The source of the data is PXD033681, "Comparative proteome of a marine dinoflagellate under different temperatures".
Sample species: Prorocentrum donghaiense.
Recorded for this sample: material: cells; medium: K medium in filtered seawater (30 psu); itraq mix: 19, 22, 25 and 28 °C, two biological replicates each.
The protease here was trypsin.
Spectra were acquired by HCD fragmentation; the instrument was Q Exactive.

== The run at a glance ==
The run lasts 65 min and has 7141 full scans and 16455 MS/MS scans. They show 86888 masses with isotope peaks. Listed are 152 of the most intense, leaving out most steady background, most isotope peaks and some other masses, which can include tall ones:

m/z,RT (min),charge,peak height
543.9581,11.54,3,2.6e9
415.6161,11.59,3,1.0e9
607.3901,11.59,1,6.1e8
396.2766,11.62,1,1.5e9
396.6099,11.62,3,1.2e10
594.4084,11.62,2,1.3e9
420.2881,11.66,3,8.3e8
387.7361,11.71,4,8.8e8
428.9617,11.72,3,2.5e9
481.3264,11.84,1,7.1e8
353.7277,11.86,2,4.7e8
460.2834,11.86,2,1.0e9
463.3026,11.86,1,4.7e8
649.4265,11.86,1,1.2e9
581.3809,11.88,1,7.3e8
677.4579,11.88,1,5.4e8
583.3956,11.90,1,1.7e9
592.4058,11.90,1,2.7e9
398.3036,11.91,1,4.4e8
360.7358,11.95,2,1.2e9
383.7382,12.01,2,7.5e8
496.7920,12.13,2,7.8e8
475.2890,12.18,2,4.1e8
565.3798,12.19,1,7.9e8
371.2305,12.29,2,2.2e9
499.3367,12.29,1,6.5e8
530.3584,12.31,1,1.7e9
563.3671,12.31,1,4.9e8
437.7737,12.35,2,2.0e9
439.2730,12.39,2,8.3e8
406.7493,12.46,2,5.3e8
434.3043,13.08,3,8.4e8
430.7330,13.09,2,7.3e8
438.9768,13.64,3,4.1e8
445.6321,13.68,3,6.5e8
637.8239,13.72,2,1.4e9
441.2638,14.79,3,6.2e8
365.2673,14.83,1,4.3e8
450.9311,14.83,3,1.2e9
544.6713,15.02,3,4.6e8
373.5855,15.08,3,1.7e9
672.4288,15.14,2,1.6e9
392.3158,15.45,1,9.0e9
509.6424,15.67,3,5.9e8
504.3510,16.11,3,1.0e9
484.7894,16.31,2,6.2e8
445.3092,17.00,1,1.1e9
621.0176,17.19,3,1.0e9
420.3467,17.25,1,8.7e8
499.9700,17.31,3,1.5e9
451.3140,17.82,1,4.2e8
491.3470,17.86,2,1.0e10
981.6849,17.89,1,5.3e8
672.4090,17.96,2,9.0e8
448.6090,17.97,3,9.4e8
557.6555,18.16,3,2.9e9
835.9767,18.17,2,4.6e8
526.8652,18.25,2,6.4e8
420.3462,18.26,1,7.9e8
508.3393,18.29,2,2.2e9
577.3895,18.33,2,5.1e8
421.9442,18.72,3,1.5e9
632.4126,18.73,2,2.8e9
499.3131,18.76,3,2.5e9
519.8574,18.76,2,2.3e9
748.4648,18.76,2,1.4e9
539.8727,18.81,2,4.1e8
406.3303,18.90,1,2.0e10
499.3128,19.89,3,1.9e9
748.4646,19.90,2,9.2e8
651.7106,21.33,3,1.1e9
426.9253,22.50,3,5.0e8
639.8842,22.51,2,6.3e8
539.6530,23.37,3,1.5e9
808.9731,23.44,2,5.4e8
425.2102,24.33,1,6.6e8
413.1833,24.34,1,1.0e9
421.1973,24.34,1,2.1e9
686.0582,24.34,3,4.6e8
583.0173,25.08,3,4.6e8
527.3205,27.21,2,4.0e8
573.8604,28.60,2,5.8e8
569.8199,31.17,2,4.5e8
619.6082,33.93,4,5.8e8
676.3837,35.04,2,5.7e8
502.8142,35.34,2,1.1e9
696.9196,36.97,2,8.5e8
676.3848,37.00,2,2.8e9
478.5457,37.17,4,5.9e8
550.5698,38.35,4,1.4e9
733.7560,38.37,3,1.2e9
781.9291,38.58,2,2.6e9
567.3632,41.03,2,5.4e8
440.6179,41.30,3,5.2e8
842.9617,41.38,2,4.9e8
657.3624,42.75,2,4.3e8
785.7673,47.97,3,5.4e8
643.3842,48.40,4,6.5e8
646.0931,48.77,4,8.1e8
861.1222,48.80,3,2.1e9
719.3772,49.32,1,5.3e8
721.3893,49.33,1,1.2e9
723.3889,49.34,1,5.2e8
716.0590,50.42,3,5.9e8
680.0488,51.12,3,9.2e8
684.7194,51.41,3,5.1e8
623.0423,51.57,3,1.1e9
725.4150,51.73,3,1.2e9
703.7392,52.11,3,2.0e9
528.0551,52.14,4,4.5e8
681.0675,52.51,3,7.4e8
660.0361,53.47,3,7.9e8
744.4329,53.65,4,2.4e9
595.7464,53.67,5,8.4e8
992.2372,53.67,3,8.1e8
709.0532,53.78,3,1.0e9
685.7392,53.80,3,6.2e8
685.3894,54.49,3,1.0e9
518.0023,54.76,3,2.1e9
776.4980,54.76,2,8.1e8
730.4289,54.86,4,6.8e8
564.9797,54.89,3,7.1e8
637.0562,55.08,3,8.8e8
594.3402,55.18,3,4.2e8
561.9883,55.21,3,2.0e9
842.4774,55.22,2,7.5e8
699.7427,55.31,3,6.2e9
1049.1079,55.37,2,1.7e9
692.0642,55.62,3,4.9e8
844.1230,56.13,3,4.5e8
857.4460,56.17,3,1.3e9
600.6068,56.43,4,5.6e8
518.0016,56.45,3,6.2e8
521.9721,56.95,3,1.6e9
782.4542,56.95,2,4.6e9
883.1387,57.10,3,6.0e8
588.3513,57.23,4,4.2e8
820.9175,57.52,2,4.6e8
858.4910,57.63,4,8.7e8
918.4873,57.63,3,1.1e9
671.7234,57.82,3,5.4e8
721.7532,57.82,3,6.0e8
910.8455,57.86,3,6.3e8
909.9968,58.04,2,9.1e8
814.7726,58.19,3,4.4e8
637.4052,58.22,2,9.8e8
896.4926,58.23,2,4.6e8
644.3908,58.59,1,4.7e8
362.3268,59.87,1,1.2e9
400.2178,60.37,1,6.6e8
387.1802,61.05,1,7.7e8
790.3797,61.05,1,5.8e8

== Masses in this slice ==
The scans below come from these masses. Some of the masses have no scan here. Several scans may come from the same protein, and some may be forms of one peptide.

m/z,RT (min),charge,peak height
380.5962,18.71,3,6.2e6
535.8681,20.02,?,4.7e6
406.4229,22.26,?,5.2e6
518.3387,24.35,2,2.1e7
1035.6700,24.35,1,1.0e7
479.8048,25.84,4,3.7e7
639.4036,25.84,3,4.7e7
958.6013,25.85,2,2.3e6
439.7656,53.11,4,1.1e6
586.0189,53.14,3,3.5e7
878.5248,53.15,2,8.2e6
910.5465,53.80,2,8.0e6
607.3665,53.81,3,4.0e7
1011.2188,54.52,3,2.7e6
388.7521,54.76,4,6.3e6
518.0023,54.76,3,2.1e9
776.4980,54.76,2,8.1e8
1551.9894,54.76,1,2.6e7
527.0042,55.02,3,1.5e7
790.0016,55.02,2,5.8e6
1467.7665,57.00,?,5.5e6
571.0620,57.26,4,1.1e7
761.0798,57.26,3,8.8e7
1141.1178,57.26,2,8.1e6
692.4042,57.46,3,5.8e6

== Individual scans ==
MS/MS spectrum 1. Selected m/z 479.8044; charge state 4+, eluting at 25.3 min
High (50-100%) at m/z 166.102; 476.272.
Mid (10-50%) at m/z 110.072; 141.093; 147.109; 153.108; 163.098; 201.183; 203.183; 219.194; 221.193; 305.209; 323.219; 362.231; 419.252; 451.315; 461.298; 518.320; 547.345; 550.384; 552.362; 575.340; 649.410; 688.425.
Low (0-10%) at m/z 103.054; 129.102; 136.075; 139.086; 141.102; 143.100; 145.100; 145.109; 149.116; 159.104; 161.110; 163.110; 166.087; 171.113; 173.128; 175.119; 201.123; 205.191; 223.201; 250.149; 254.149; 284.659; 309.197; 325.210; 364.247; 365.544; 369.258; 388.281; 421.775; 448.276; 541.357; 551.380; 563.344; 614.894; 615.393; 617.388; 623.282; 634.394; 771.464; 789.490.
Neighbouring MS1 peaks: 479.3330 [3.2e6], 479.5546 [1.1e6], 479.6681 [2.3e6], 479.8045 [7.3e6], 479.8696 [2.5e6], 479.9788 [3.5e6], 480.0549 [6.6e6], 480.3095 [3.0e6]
Proposed peptide: [iTRAQ8plex]-GNVLFK[iTRAQ8plex]PTK[iTRAQ8plex]
Conf.: secure
From: Phosphoribosyl-AMP cyclohydrolase (PCOR1329_LOCUS21886, A0ABN9RNZ8, Prorocentrum cordatum)
Fragment matches: b2 476.272, b3 575.340, y1 451.315, y3 649.410, b1 362.231, b4 688.425, intact tag 305.209, a3 547.345, y2 552.362, y3²⁺ 325.210, a2 448.276, y4²⁺ 541.357, b6²⁺ 634.394, y5²⁺ 13C 615.393, y5²⁺ 614.894

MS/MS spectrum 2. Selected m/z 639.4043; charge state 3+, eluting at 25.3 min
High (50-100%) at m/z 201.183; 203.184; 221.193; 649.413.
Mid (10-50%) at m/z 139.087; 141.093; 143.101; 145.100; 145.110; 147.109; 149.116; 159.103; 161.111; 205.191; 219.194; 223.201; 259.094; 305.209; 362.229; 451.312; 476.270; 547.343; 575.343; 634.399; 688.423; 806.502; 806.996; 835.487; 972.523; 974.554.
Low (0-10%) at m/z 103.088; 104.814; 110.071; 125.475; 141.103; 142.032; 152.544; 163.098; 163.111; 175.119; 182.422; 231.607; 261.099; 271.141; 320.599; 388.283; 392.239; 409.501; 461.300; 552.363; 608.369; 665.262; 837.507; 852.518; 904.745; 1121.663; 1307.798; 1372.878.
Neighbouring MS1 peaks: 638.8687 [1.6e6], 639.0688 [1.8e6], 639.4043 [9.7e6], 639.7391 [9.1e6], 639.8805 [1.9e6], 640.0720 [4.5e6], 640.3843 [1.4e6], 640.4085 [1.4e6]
The same neutral mass as scan 1, at another charge and at about the same time. Shared peaks include that scan's b1, b2, b3, b4, b6²⁺, y1, y2 and y3.
Proposed peptide: [iTRAQ8plex]-GNVLFK[iTRAQ8plex]PTK[iTRAQ8plex]
Conf.: secure
From: Phosphoribosyl-AMP cyclohydrolase (PCOR1329_LOCUS21886, A0ABN9RNZ8, Prorocentrum cordatum)
Fragment matches: y3 649.413, b3 575.343, b2 476.270, b4 688.423, y1 451.312, b1 362.229, b6²⁺ 634.399, intact tag 305.209, b5 835.487, a3 547.343, y2 552.363

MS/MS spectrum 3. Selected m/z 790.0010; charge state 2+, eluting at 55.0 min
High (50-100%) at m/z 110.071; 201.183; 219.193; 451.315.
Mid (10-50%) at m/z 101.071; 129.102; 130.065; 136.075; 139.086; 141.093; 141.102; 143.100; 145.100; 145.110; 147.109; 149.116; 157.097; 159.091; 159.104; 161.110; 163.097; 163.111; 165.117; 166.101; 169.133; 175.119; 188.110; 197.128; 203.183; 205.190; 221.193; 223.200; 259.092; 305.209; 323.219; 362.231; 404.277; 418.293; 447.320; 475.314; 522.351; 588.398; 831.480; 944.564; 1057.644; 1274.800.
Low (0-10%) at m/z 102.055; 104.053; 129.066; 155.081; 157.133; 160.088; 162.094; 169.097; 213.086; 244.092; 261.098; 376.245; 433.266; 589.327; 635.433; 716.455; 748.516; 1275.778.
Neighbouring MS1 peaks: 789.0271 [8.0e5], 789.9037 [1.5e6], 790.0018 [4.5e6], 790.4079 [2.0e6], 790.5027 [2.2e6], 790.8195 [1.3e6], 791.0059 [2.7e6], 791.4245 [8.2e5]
Proposed peptide: [iTRAQ8plex]-GLIQDLIAK[iTRAQ8plex]
Conf.: secure
From: Uncharacterized protein (PCOR1329_LOCUS28930, A0ABN9SFV2, Prorocentrum cordatum)
Fragment matches: y1 451.315, b1 362.231, b5 831.480, b2 475.314, intact tag 305.209, b3 588.398, b6 944.564, y2 522.351, immonium Q 101.071, a2 447.320, b7 1057.644, y3 635.433, b4 716.455, y4 748.516

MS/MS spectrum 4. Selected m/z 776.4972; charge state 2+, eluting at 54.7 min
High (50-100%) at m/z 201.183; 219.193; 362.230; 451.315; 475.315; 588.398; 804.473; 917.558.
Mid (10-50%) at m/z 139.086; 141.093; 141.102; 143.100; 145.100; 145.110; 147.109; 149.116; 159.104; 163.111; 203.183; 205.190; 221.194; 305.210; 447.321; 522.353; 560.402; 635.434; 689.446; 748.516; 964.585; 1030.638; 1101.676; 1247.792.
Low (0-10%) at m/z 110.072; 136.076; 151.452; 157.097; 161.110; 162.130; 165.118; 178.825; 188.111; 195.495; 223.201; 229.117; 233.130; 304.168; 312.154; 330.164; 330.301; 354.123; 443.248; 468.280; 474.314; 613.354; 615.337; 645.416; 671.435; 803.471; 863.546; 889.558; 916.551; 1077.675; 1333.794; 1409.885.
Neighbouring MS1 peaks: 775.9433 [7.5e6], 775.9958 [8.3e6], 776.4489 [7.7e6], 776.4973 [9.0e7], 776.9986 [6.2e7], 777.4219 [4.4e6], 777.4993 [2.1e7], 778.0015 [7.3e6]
Proposed peptide: [iTRAQ8plex]-GLITDLIAK[iTRAQ8plex]
Conf.: secure
From: a variant or close relative of Uncharacterized protein (PCOR1329_LOCUS28930, A0ABN9SFV2, Prorocentrum cordatum)
Fragment matches: b5 804.473, b2 475.315, b1 362.230, y1 451.315, b3 588.398, b6 917.558, y2 522.353, a2 447.321, b7 1030.638, intact tag 305.210, y6 964.585, y4 748.516, b8 1101.676, y3 635.434, a3 560.402, b4 689.446, int ITD 330.164, y7 1077.675, b4-H2O 671.435, int ITD-H2O 312.154, y5 863.546, int LITD 443.248, a6 889.558, int DL 229.117

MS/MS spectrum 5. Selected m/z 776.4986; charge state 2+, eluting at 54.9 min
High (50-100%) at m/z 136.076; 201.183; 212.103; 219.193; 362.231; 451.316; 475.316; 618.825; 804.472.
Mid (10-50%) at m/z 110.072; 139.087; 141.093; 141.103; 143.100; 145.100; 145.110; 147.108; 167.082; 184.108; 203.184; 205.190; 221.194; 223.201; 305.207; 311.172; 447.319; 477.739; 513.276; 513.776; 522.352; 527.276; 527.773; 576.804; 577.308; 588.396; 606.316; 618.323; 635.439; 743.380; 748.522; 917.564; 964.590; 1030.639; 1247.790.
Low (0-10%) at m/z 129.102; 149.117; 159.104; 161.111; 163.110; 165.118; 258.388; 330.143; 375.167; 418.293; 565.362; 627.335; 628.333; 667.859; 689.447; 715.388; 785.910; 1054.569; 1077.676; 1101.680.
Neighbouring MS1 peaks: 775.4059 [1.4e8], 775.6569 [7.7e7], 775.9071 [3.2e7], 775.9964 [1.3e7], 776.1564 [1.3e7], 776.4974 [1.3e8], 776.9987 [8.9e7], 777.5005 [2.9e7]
Same precursor as scan 4 and at about the same time. Recurring here: scan 4's b7, b8, y1, y2, y3, y4, y6 and y7.
Proposed peptide: [iTRAQ8plex]-GLITDLIAK[iTRAQ8plex]
Conf.: secure
From: a variant or close relative of Uncharacterized protein (PCOR1329_LOCUS28930, A0ABN9SFV2, Prorocentrum cordatum)
Fragment matches: b2 475.316, b5 804.472, y1 451.316, b1 362.231, b6 917.564, a2 447.319, b3 588.396, y2 522.352, b7 1030.639, y6 964.590, y3 635.439, y4 748.522, b4 689.447, b8 1101.680, y7 1077.676

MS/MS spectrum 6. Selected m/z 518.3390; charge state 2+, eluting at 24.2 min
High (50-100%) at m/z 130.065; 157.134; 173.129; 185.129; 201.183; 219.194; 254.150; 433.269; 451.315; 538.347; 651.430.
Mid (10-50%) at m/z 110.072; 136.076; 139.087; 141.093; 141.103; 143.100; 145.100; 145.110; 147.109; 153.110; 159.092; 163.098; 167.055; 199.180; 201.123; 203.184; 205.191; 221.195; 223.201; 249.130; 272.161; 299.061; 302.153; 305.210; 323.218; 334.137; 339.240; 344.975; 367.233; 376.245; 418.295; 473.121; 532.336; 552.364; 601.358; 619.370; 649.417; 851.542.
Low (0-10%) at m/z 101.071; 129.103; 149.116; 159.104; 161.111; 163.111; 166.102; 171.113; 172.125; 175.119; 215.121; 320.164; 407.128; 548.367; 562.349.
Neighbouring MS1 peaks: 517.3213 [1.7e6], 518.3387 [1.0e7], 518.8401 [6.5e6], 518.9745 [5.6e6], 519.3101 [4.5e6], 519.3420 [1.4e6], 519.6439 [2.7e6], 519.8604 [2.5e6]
Proposed peptide: AISIISK[iTRAQ8plex]
Conf.: probable
From: Uncharacterized protein (PCOR1329_LOCUS28930, A0ABN9SFV2, Prorocentrum cordatum)
Fragment matches: a2 157.134, y2 538.347, b3-H2O 254.150, b2 185.129, y1 451.315, y3 651.430, b3 272.161, intact tag 305.210, b4-H2O 367.233, y5 851.542

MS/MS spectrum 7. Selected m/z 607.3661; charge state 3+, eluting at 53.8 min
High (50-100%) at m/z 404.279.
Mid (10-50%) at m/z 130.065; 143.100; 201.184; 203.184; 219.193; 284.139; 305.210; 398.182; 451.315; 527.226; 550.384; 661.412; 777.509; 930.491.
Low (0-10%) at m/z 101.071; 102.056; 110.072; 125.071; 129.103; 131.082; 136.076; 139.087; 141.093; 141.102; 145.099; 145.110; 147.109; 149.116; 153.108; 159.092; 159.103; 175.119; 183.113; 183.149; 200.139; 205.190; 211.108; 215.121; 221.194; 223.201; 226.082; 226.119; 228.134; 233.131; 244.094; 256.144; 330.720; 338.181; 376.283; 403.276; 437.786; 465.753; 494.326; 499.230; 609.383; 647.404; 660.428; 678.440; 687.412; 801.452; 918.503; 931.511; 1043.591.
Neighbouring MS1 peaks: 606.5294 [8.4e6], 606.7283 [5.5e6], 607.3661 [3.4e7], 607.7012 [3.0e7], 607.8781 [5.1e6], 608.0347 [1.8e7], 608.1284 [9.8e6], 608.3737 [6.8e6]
Proposed peptide: [iTRAQ8plex]-VPWNEIVQVK[iTRAQ8plex]
Conf.: secure
From: HpcH/HpaI aldolase/citrate lyase domain-containing protein (PCOR1329_LOCUS8731, A0ABN9QB30, Prorocentrum cordatum)
Fragment matches: b1 404.279, y1 451.315, int PWNE 527.226, b5 930.491, y2 550.384, intact tag 305.210, int PWN 398.182, y3-NH3 661.412, y4 777.509, int PW 284.139, a1 376.283, int NE 244.094, immonium W 159.092, int VQ 228.134, int PW-CO 256.144, y3 678.440, b4 801.452, b3 687.412, immonium Q 101.071, immonium E 102.056, int NE-H2O 226.082, y3-H2O 660.428, int VQ-CO 200.139

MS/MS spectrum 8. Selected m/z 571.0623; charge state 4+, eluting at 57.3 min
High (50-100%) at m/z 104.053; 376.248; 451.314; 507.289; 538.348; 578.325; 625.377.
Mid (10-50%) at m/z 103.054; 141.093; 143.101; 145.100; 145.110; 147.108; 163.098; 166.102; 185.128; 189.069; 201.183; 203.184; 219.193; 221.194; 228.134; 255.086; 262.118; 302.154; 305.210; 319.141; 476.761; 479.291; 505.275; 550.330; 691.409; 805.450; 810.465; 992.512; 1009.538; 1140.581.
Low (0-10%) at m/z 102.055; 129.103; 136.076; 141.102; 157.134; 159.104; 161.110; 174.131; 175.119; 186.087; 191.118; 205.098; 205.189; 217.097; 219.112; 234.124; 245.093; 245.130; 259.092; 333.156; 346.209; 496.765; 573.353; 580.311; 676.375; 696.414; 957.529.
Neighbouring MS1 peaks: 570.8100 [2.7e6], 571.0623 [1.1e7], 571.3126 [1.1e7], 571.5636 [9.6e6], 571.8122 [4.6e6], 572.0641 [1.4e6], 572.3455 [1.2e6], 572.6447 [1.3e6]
Proposed peptide: [iTRAQ8plex]-AMALNFGMLAFNASSK[iTRAQ8plex]
Conf.: secure
From: Mitochondrial 2-oxoglutarate/malate carrier protein (PCOR1329_LOCUS76855, A0ABN9XIA0, Prorocentrum cordatum)
Fragment matches: b3 578.325, b1 376.248, b2 507.289, y2 538.348, immonium M 104.053, y1 451.314, y3 625.377, b5 805.450, int NF 262.118, b7 1009.538, b4 691.409, intact tag 305.210, int GML 302.154, y5 810.465, a3 550.330, int NFG 319.141, b7-NH3 992.512, b8 1140.581, int AL 185.128, a2 479.291, int GM 189.069, int LN 228.134, y4 696.414, int AL-CO 157.134, int NA 186.087, int AFN 333.156, int NF-CO 234.124, int FG 205.098, int AF 219.112, int AF-CO 191.118, y6 957.529, int ML 245.130

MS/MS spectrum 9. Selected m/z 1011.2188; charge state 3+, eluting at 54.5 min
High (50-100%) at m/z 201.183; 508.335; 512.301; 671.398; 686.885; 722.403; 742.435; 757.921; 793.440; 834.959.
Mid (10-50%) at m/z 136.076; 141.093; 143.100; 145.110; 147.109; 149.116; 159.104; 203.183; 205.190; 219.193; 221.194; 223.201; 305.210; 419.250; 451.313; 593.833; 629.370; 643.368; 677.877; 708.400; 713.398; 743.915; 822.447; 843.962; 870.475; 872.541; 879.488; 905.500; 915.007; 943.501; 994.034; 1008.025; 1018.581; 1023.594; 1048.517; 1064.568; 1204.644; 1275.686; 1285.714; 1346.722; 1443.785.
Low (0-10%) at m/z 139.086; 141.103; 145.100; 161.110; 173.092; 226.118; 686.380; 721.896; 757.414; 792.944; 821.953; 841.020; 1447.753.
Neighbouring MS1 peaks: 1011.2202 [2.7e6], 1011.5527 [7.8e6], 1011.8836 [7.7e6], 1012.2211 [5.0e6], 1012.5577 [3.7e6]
Proposed peptide: [iTRAQ8plex]-GK[iTRAQ8plex]GDYVQAAADAAGELYAYGK[iTRAQ8plex] via the M+1 peak
Conf.: probable
From: Phosphoribosyl-AMP cyclohydrolase (PCOR1329_LOCUS21886, A0ABN9RNZ8, Prorocentrum cordatum)
Fragment matches: y2 508.335, y3 671.398, y4 742.435, y5 905.500, y1 451.313, y8 1204.644, immonium Y 136.076, intact tag 305.210, y6 1018.581, y9 1275.686, y10 1346.722

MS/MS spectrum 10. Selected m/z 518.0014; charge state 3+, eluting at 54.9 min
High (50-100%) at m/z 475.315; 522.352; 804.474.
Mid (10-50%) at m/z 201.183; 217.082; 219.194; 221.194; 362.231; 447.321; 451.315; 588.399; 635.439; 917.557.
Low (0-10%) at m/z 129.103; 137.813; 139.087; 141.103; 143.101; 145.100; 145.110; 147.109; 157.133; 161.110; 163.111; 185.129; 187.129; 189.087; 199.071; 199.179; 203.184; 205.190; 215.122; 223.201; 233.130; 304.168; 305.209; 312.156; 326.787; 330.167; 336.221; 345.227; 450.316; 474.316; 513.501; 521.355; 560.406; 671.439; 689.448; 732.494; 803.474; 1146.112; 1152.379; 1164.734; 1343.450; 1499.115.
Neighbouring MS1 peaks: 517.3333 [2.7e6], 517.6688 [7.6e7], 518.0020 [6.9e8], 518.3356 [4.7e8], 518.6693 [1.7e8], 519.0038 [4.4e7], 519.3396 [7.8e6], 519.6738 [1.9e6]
The same neutral mass as scan 5, at another charge and at about the same time. The peaks in common include scan 5's b2, b3, b4, b5, b6, y1, y2 and y3.
Proposed peptide: [iTRAQ8plex]-GLITDLIAK[iTRAQ8plex]
Conf.: secure
From: a variant or close relative of Uncharacterized protein (PCOR1329_LOCUS28930, A0ABN9SFV2, Prorocentrum cordatum)
Fragment matches: b5 804.474, b2 475.315, y2 522.352, y1 451.315, b3 588.399, b1 362.231, b6 917.557, y3 635.439, a2 447.321, int TD 217.082, intact tag 305.209, b4-H2O 671.439, a3 560.406, b4 689.448, int TD-CO 189.087, int IA-CO 157.133, int TD-H2O 199.071, int IA 185.129

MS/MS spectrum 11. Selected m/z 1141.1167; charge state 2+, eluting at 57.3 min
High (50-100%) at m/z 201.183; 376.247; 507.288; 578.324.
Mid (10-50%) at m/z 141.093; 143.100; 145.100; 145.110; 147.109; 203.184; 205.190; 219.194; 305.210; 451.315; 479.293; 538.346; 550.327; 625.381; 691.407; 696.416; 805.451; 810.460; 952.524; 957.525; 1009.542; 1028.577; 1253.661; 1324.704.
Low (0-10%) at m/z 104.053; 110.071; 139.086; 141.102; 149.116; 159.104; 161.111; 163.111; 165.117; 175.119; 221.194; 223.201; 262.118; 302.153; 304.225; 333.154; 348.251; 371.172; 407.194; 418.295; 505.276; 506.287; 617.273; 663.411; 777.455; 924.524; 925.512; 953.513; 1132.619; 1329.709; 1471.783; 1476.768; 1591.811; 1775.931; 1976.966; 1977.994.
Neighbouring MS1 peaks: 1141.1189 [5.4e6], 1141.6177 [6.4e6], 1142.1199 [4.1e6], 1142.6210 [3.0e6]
Same neutral mass as scan 8, at another charge and at about the same time. Shared peaks include that scan's b5, b7, y1, y2, y3, y4, y5 and y6.
Proposed peptide: [iTRAQ8plex]-AMALNFGMLAFNASSK[iTRAQ8plex]
Conf.: secure
From: Mitochondrial 2-oxoglutarate/malate carrier protein (PCOR1329_LOCUS76855, A0ABN9XIA0, Prorocentrum cordatum)
Fragment matches: b1 376.247, b3 578.324, b2 507.288, b5 805.451, b4 691.407, b7 1009.542, y1 451.315, intact tag 305.210, y3 625.381, y2 538.346, y5 810.460, a2 479.293, b9 1253.661, a3 550.327, b6 952.524, y7 1028.577, y4 696.416, y6 957.525, b10 1324.704, y10 1329.709, a4 663.411, a6 924.524, a1 348.251, immonium M 104.053, int NF 262.118, a5 777.455, int AFN 333.154, y11 1476.768, b11 1471.783, int GML 302.153

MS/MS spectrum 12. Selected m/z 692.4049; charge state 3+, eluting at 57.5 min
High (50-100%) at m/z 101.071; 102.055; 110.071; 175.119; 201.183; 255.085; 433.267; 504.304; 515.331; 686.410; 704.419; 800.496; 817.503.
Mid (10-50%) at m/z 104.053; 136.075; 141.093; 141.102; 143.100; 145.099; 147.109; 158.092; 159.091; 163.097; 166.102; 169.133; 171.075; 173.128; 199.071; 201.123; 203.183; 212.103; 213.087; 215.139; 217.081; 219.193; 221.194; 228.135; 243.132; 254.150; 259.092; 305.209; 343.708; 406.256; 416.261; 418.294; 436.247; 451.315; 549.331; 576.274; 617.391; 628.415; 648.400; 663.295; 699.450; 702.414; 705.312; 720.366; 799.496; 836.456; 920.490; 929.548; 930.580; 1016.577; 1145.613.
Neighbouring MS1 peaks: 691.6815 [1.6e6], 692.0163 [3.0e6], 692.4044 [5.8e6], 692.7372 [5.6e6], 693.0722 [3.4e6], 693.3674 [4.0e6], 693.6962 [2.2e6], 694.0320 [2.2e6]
Proposed peptide: [iTRAQ8plex]-QALSILESETALVQLR
Conf.: secure
From: Uncharacterized protein (PCOR1329_LOCUS28930, A0ABN9SFV2, Prorocentrum cordatum)
Fragment matches: y1 175.119, b4 704.419, prec-H2O³⁺ 686.410, y7 800.496, b1 433.267, b2 504.304, b5 817.503, immonium Q 101.071, y4 515.331, immonium E 102.055, y6 699.450, y5 628.415, y9 1016.577, b3 617.391, y3 416.261, intact tag 305.209, b5-H2O 799.496, b6 930.580, y10 1145.613, int LE 243.132, int LS-CO 173.128, y1-NH3 158.092, int LS 201.123, int VQ 228.135, int ES-H2O 199.071, y8 929.548, int LE-CO 215.139, int ES 217.081

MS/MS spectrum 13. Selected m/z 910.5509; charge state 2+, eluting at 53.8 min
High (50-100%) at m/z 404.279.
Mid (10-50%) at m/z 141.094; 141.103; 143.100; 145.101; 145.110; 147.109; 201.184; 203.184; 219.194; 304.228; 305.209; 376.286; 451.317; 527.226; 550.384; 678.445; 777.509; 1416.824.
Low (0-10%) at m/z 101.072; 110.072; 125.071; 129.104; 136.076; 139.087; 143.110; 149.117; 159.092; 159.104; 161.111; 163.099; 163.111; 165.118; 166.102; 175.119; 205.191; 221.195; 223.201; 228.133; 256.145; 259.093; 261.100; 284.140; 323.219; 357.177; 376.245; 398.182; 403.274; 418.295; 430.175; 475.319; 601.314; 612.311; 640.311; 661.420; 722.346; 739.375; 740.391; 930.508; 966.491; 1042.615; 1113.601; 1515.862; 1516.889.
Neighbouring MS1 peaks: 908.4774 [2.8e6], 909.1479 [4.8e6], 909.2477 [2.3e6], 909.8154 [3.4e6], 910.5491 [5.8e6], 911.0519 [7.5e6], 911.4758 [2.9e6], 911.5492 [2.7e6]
Same neutral mass as scan 7, in a different charge state and at about the same time. The peaks in common include scan 7's b1, y1, y2, y3 and y4.
Proposed peptide: [iTRAQ8plex]-VPWNEIVQVK[iTRAQ8plex]
Conf.: probable
From: HpcH/HpaI aldolase/citrate lyase domain-containing protein (PCOR1329_LOCUS8731, A0ABN9QB30, Prorocentrum cordatum)
Fragment matches: b1 404.279, y1 451.317, intact tag 305.209, a1 376.286, int PWNE 527.226, y9 1416.824, y2 550.384, y3 678.445, y4 777.509, int PWNEI 640.311, y3-NH3 661.420, int PWN 398.182, int PWNEIV 739.375, immonium Q 101.072, int NEI 357.177, immonium W 159.092

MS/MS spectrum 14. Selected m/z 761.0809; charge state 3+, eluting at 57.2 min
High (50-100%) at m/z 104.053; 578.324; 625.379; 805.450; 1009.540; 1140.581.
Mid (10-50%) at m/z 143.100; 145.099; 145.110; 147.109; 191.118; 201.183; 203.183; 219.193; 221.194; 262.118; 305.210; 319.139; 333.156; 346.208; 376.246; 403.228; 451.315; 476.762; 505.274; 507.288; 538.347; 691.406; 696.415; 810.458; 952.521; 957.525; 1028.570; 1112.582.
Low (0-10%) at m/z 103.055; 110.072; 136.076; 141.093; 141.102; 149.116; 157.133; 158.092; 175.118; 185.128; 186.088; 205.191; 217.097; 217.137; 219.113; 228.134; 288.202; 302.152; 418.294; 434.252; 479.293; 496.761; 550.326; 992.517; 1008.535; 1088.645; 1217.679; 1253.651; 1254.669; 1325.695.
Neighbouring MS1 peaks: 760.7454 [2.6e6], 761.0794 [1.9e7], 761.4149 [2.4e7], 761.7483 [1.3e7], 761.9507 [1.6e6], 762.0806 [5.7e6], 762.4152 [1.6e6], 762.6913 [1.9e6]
The same neutral mass as scan 8, at another charge and at about the same time. The peaks in common include scan 8's b7, b8, y1, y2, y3, y4, y5 and y6.
Proposed peptide: [iTRAQ8plex]-AMALNFGMLAFNASSK[iTRAQ8plex]
Conf.: secure
From: Mitochondrial 2-oxoglutarate/malate carrier protein (PCOR1329_LOCUS76855, A0ABN9XIA0, Prorocentrum cordatum)
Fragment matches: b7 1009.540, b5 805.450, immonium M 104.053, b3 578.324, y3 625.379, b8 1140.581, b4 691.406, y2 538.347, b1 376.246, y1 451.315, b2 507.288, y4 696.415, y5 810.458, y6 957.525, int NF 262.118, b6 952.521, intact tag 305.210, int AFN 333.156, int AF-CO 191.118, y7 1028.570, a8 1112.582, int NFG 319.139, int NA 186.088, int NA-CO 158.092, int LN 228.134, int GML 302.152, a3 550.326, b9 1253.651, int AF 219.113, b7-NH3 992.517, int AL 185.128, int AL-CO 157.133, y9-H2O 1254.669, a2 479.293

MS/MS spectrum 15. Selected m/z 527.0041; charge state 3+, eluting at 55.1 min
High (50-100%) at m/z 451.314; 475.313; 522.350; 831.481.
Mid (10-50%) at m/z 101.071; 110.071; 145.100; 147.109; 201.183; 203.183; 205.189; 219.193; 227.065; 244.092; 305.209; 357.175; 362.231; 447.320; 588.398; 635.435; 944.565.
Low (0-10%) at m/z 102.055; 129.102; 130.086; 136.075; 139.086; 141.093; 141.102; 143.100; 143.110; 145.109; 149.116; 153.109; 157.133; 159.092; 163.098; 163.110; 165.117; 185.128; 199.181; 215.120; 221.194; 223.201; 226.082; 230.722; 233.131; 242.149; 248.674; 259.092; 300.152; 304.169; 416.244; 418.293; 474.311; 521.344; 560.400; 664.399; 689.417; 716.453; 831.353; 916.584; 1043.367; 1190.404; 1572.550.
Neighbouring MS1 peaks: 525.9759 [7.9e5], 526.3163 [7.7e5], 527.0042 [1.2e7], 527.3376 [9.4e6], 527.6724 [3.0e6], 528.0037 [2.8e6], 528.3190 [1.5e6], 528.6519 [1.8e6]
The same neutral mass as scan 3, at another charge and at about the same time. Shared peaks include scan 3's b2, b3, b4, b5, b6, y1, y2 and y3.
Proposed peptide: [iTRAQ8plex]-GLIQDLIAK[iTRAQ8plex]
Conf.: secure
From: Uncharacterized protein (PCOR1329_LOCUS28930, A0ABN9SFV2, Prorocentrum cordatum)
Fragment matches: b2 475.313, b5 831.481, y2 522.350, y1 451.314, b3 588.398, b1 362.231, int QD 244.092, a2 447.320, y3 635.435, intact tag 305.209, b6 944.565, int IQD 357.175, immonium Q 101.071, b4 716.453, a3 560.400, int IA-CO 157.133, int IA 185.128, int IQ 242.149

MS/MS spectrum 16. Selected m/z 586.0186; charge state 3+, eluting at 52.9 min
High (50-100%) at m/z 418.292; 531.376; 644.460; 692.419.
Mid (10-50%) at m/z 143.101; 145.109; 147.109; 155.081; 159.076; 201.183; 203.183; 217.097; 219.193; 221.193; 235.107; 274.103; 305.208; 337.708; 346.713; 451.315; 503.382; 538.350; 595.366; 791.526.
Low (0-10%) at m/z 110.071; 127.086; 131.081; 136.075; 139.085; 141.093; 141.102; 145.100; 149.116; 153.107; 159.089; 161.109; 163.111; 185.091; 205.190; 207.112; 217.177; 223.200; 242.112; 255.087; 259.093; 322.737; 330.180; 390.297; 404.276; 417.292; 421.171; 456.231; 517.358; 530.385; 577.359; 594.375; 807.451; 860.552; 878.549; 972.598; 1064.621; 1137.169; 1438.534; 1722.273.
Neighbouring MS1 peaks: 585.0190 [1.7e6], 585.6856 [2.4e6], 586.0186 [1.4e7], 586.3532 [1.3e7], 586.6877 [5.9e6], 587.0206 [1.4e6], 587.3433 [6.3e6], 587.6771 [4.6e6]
Proposed peptide: [iTRAQ8plex]-LIIFSADPGSK[iTRAQ8plex]
Conf.: secure
From: K Homology domain-containing protein (PCOR1329_LOCUS66538, A0ABN9WEC0, Prorocentrum cordatum)
Fragment matches: b1 418.292, b2 531.376, b3 644.460, y4 692.419, y3 595.366, y4²⁺ 346.713, y1 451.315, int PG 155.081, intact tag 305.208, y2 538.350, int FS-H2O 217.097, int SA 159.076, y4-H2O²⁺ 337.708, int SAD 274.103, b4 791.526, int FS 235.107, a2 503.382, int FS-CO 207.112, a1 390.297, b5-H2O 860.552, int FSAD 421.171, int PG-CO 127.086, int PGS 242.112, b7 1064.621, int SA-CO 131.081, y3-H2O 577.359, y5 807.451

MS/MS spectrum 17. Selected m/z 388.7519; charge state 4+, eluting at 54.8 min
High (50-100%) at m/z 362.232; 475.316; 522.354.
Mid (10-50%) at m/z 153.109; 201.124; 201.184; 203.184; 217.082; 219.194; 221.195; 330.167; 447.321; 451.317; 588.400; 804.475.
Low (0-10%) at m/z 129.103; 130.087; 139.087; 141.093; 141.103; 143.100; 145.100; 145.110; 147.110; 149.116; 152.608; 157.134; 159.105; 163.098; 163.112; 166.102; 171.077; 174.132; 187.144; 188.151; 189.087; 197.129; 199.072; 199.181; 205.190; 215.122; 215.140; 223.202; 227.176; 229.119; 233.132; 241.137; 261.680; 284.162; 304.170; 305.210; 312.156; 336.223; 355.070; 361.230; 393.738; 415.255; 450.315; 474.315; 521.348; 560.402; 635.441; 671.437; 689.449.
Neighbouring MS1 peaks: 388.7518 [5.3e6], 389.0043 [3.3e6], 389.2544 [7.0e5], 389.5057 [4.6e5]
The same neutral mass as scan 4, at another charge and at about the same time. Shared peaks include scan 4's b1, b2, b3, b4, b5, y1, y2 and y3.
Proposed peptide: [iTRAQ8plex]-GLITDLIAK[iTRAQ8plex]
Conf.: secure
From: a variant or close relative of Uncharacterized protein (PCOR1329_LOCUS28930, A0ABN9SFV2, Prorocentrum cordatum)
Fragment matches: b2 475.316, b1 362.232, y2 522.354, y1 451.317, b5 804.475, a2 447.321, int TD 217.082, b3 588.400, int ITD 330.167, int DL-CO 201.124, int LI-CO 199.181, intact tag 305.210, y3 635.441, int TD-CO 189.087, int ITD-H2O 312.156, int DL 229.119, int IT-H2O 197.129, b4-H2O 671.437, y2²⁺ 261.680, a3 560.402, int LI 227.176, b4 689.449, int IT 215.140, int IT-CO 187.144, int TD-H2O 199.072

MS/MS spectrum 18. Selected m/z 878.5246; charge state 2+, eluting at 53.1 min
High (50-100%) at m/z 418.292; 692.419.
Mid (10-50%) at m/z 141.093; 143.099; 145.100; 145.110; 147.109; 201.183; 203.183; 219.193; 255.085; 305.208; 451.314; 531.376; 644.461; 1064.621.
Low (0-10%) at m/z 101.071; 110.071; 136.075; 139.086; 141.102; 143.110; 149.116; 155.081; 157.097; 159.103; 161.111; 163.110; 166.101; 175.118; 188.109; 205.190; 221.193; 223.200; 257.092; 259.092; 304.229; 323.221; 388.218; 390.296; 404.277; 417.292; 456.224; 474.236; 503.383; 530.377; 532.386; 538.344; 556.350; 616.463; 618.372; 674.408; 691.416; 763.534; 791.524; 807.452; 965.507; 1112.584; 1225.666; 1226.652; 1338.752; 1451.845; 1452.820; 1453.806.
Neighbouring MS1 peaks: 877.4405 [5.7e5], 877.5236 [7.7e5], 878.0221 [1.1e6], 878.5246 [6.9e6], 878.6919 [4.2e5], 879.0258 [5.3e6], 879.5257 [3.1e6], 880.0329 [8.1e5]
Same neutral mass as scan 16, in a different charge state and at about the same time. Recurring here: that scan's b2, b3, b4, b7, y1, y2, y4 and y5.
Proposed peptide: [iTRAQ8plex]-LIIFSADPGSK[iTRAQ8plex]
Conf.: secure
From: K Homology domain-containing protein (PCOR1329_LOCUS66538, A0ABN9WEC0, Prorocentrum cordatum)
Fragment matches: y4 692.419, b1 418.292, b2 531.376, intact tag 305.208, b7 1064.621, b3 644.461, y1 451.314, a1 390.296, b4 791.524, a2 503.383, y2 538.344, y8 1112.584, y10 1338.752, y5 807.452, y9 1225.666, int PG 155.081, a3 616.463, a4 763.534, y7 965.507, y4-H2O 674.408

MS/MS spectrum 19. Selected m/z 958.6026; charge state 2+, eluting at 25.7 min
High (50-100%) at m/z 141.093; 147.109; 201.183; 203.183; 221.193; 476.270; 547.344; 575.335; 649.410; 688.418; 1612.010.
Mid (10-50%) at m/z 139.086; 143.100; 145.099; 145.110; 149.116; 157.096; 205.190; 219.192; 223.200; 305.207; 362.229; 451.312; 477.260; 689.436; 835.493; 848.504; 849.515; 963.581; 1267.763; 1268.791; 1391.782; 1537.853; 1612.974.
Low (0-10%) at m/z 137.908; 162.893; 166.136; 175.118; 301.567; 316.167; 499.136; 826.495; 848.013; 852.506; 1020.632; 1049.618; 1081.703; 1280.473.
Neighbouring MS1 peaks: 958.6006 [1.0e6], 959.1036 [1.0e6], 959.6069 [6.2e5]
Same neutral mass as scan 2, in a different charge state and at about the same time. Recurring here: scan 2's b1, b2, b3, b4, b5, y1 and y3.
Proposed peptide: [iTRAQ8plex]-GNVLFK[iTRAQ8plex]PTK[iTRAQ8plex]
Conf.: secure
From: Phosphoribosyl-AMP cyclohydrolase (PCOR1329_LOCUS21886, A0ABN9RNZ8, Prorocentrum cordatum)
Fragment matches: y3 649.410, b3 575.335, b2 476.270, a3 547.344, b4 688.418, b5 835.493, y1 451.312, b1 362.229, intact tag 305.207, y4 1081.703

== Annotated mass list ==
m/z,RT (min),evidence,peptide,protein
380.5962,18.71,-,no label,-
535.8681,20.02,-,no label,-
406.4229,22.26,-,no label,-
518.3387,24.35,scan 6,AISIISK[iTRAQ8plex],Uncharacterized protein (A0ABN9SFV2)
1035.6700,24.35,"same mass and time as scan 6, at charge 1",AISIISK[iTRAQ8plex],Uncharacterized protein (A0ABN9SFV2)
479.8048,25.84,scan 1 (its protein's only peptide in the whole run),[iTRAQ8plex]-GNVLFK[iTRAQ8plex]PTK[iTRAQ8plex],Phosphoribosyl-AMP cyclohydrolase (A0ABN9RNZ8) (rests on one peptide)
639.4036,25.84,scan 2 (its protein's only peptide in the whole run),[iTRAQ8plex]-GNVLFK[iTRAQ8plex]PTK[iTRAQ8plex],Phosphoribosyl-AMP cyclohydrolase (A0ABN9RNZ8) (rests on one peptide)
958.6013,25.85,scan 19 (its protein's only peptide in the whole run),[iTRAQ8plex]-GNVLFK[iTRAQ8plex]PTK[iTRAQ8plex],Phosphoribosyl-AMP cyclohydrolase (A0ABN9RNZ8) (rests on one peptide)
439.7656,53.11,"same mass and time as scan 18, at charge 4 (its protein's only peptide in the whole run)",[iTRAQ8plex]-LIIFSADPGSK[iTRAQ8plex],K Homology domain-containing protein (A0ABN9WEC0) (rests on one peptide)
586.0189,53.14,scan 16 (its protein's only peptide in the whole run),[iTRAQ8plex]-LIIFSADPGSK[iTRAQ8plex],K Homology domain-containing protein (A0ABN9WEC0) (rests on one peptide)
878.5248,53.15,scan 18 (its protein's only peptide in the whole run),[iTRAQ8plex]-LIIFSADPGSK[iTRAQ8plex],K Homology domain-containing protein (A0ABN9WEC0) (rests on one peptide)
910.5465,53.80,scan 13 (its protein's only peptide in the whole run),[iTRAQ8plex]-VPWNEIVQVK[iTRAQ8plex],HpcH/HpaI aldolase/citrate lyase domain-containing protein (A0ABN9QB30) (rests on one peptide)
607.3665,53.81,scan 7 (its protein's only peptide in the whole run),[iTRAQ8plex]-VPWNEIVQVK[iTRAQ8plex],HpcH/HpaI aldolase/citrate lyase domain-containing protein (A0ABN9QB30) (rests on one peptide)
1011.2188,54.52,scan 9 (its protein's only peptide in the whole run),[iTRAQ8plex]-GK[iTRAQ8plex]GDYVQAAADAAGELYAYGK[iTRAQ8plex] via the M+1 peak,Phosphoribosyl-AMP cyclohydrolase (A0ABN9RNZ8) (rests on one peptide)
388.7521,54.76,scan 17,[iTRAQ8plex]-GLITDLIAK[iTRAQ8plex],a variant or close relative of Uncharacterized protein (A0ABN9SFV2)
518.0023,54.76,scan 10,[iTRAQ8plex]-GLITDLIAK[iTRAQ8plex],a variant or close relative of Uncharacterized protein (A0ABN9SFV2)
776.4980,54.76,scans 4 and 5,[iTRAQ8plex]-GLITDLIAK[iTRAQ8plex],a variant or close relative of Uncharacterized protein (A0ABN9SFV2)
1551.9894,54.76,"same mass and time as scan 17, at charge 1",[iTRAQ8plex]-GLITDLIAK[iTRAQ8plex],a variant or close relative of Uncharacterized protein (A0ABN9SFV2)
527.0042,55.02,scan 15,[iTRAQ8plex]-GLIQDLIAK[iTRAQ8plex],Uncharacterized protein (A0ABN9SFV2)
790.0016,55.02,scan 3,[iTRAQ8plex]-GLIQDLIAK[iTRAQ8plex],Uncharacterized protein (A0ABN9SFV2)
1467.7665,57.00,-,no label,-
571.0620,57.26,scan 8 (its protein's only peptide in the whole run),[iTRAQ8plex]-AMALNFGMLAFNASSK[iTRAQ8plex],Mitochondrial 2-oxoglutarate/malate carrier protein (A0ABN9XIA0) (rests on one peptide)
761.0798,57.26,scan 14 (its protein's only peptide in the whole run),[iTRAQ8plex]-AMALNFGMLAFNASSK[iTRAQ8plex],Mitochondrial 2-oxoglutarate/malate carrier protein (A0ABN9XIA0) (rests on one peptide)
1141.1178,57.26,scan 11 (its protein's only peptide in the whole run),[iTRAQ8plex]-AMALNFGMLAFNASSK[iTRAQ8plex],Mitochondrial 2-oxoglutarate/malate carrier protein (A0ABN9XIA0) (rests on one peptide)
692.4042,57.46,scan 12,[iTRAQ8plex]-QALSILESETALVQLR,Uncharacterized protein (A0ABN9SFV2)

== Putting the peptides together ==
- Scans 1, 2, 9 and 19: 2 peptides of Phosphoribosyl-AMP cyclohydrolase (PCOR1329_LOCUS21886, A0ABN9RNZ8, Prorocentrum cordatum). These scans cover residues 301-330 of its 597 residues.
- Scans 3, 4, 5, 6, 10, 12, 15 and 17: 4 peptides of Uncharacterized protein (PCOR1329_LOCUS28930, A0ABN9SFV2, Prorocentrum cordatum) or of its close relatives.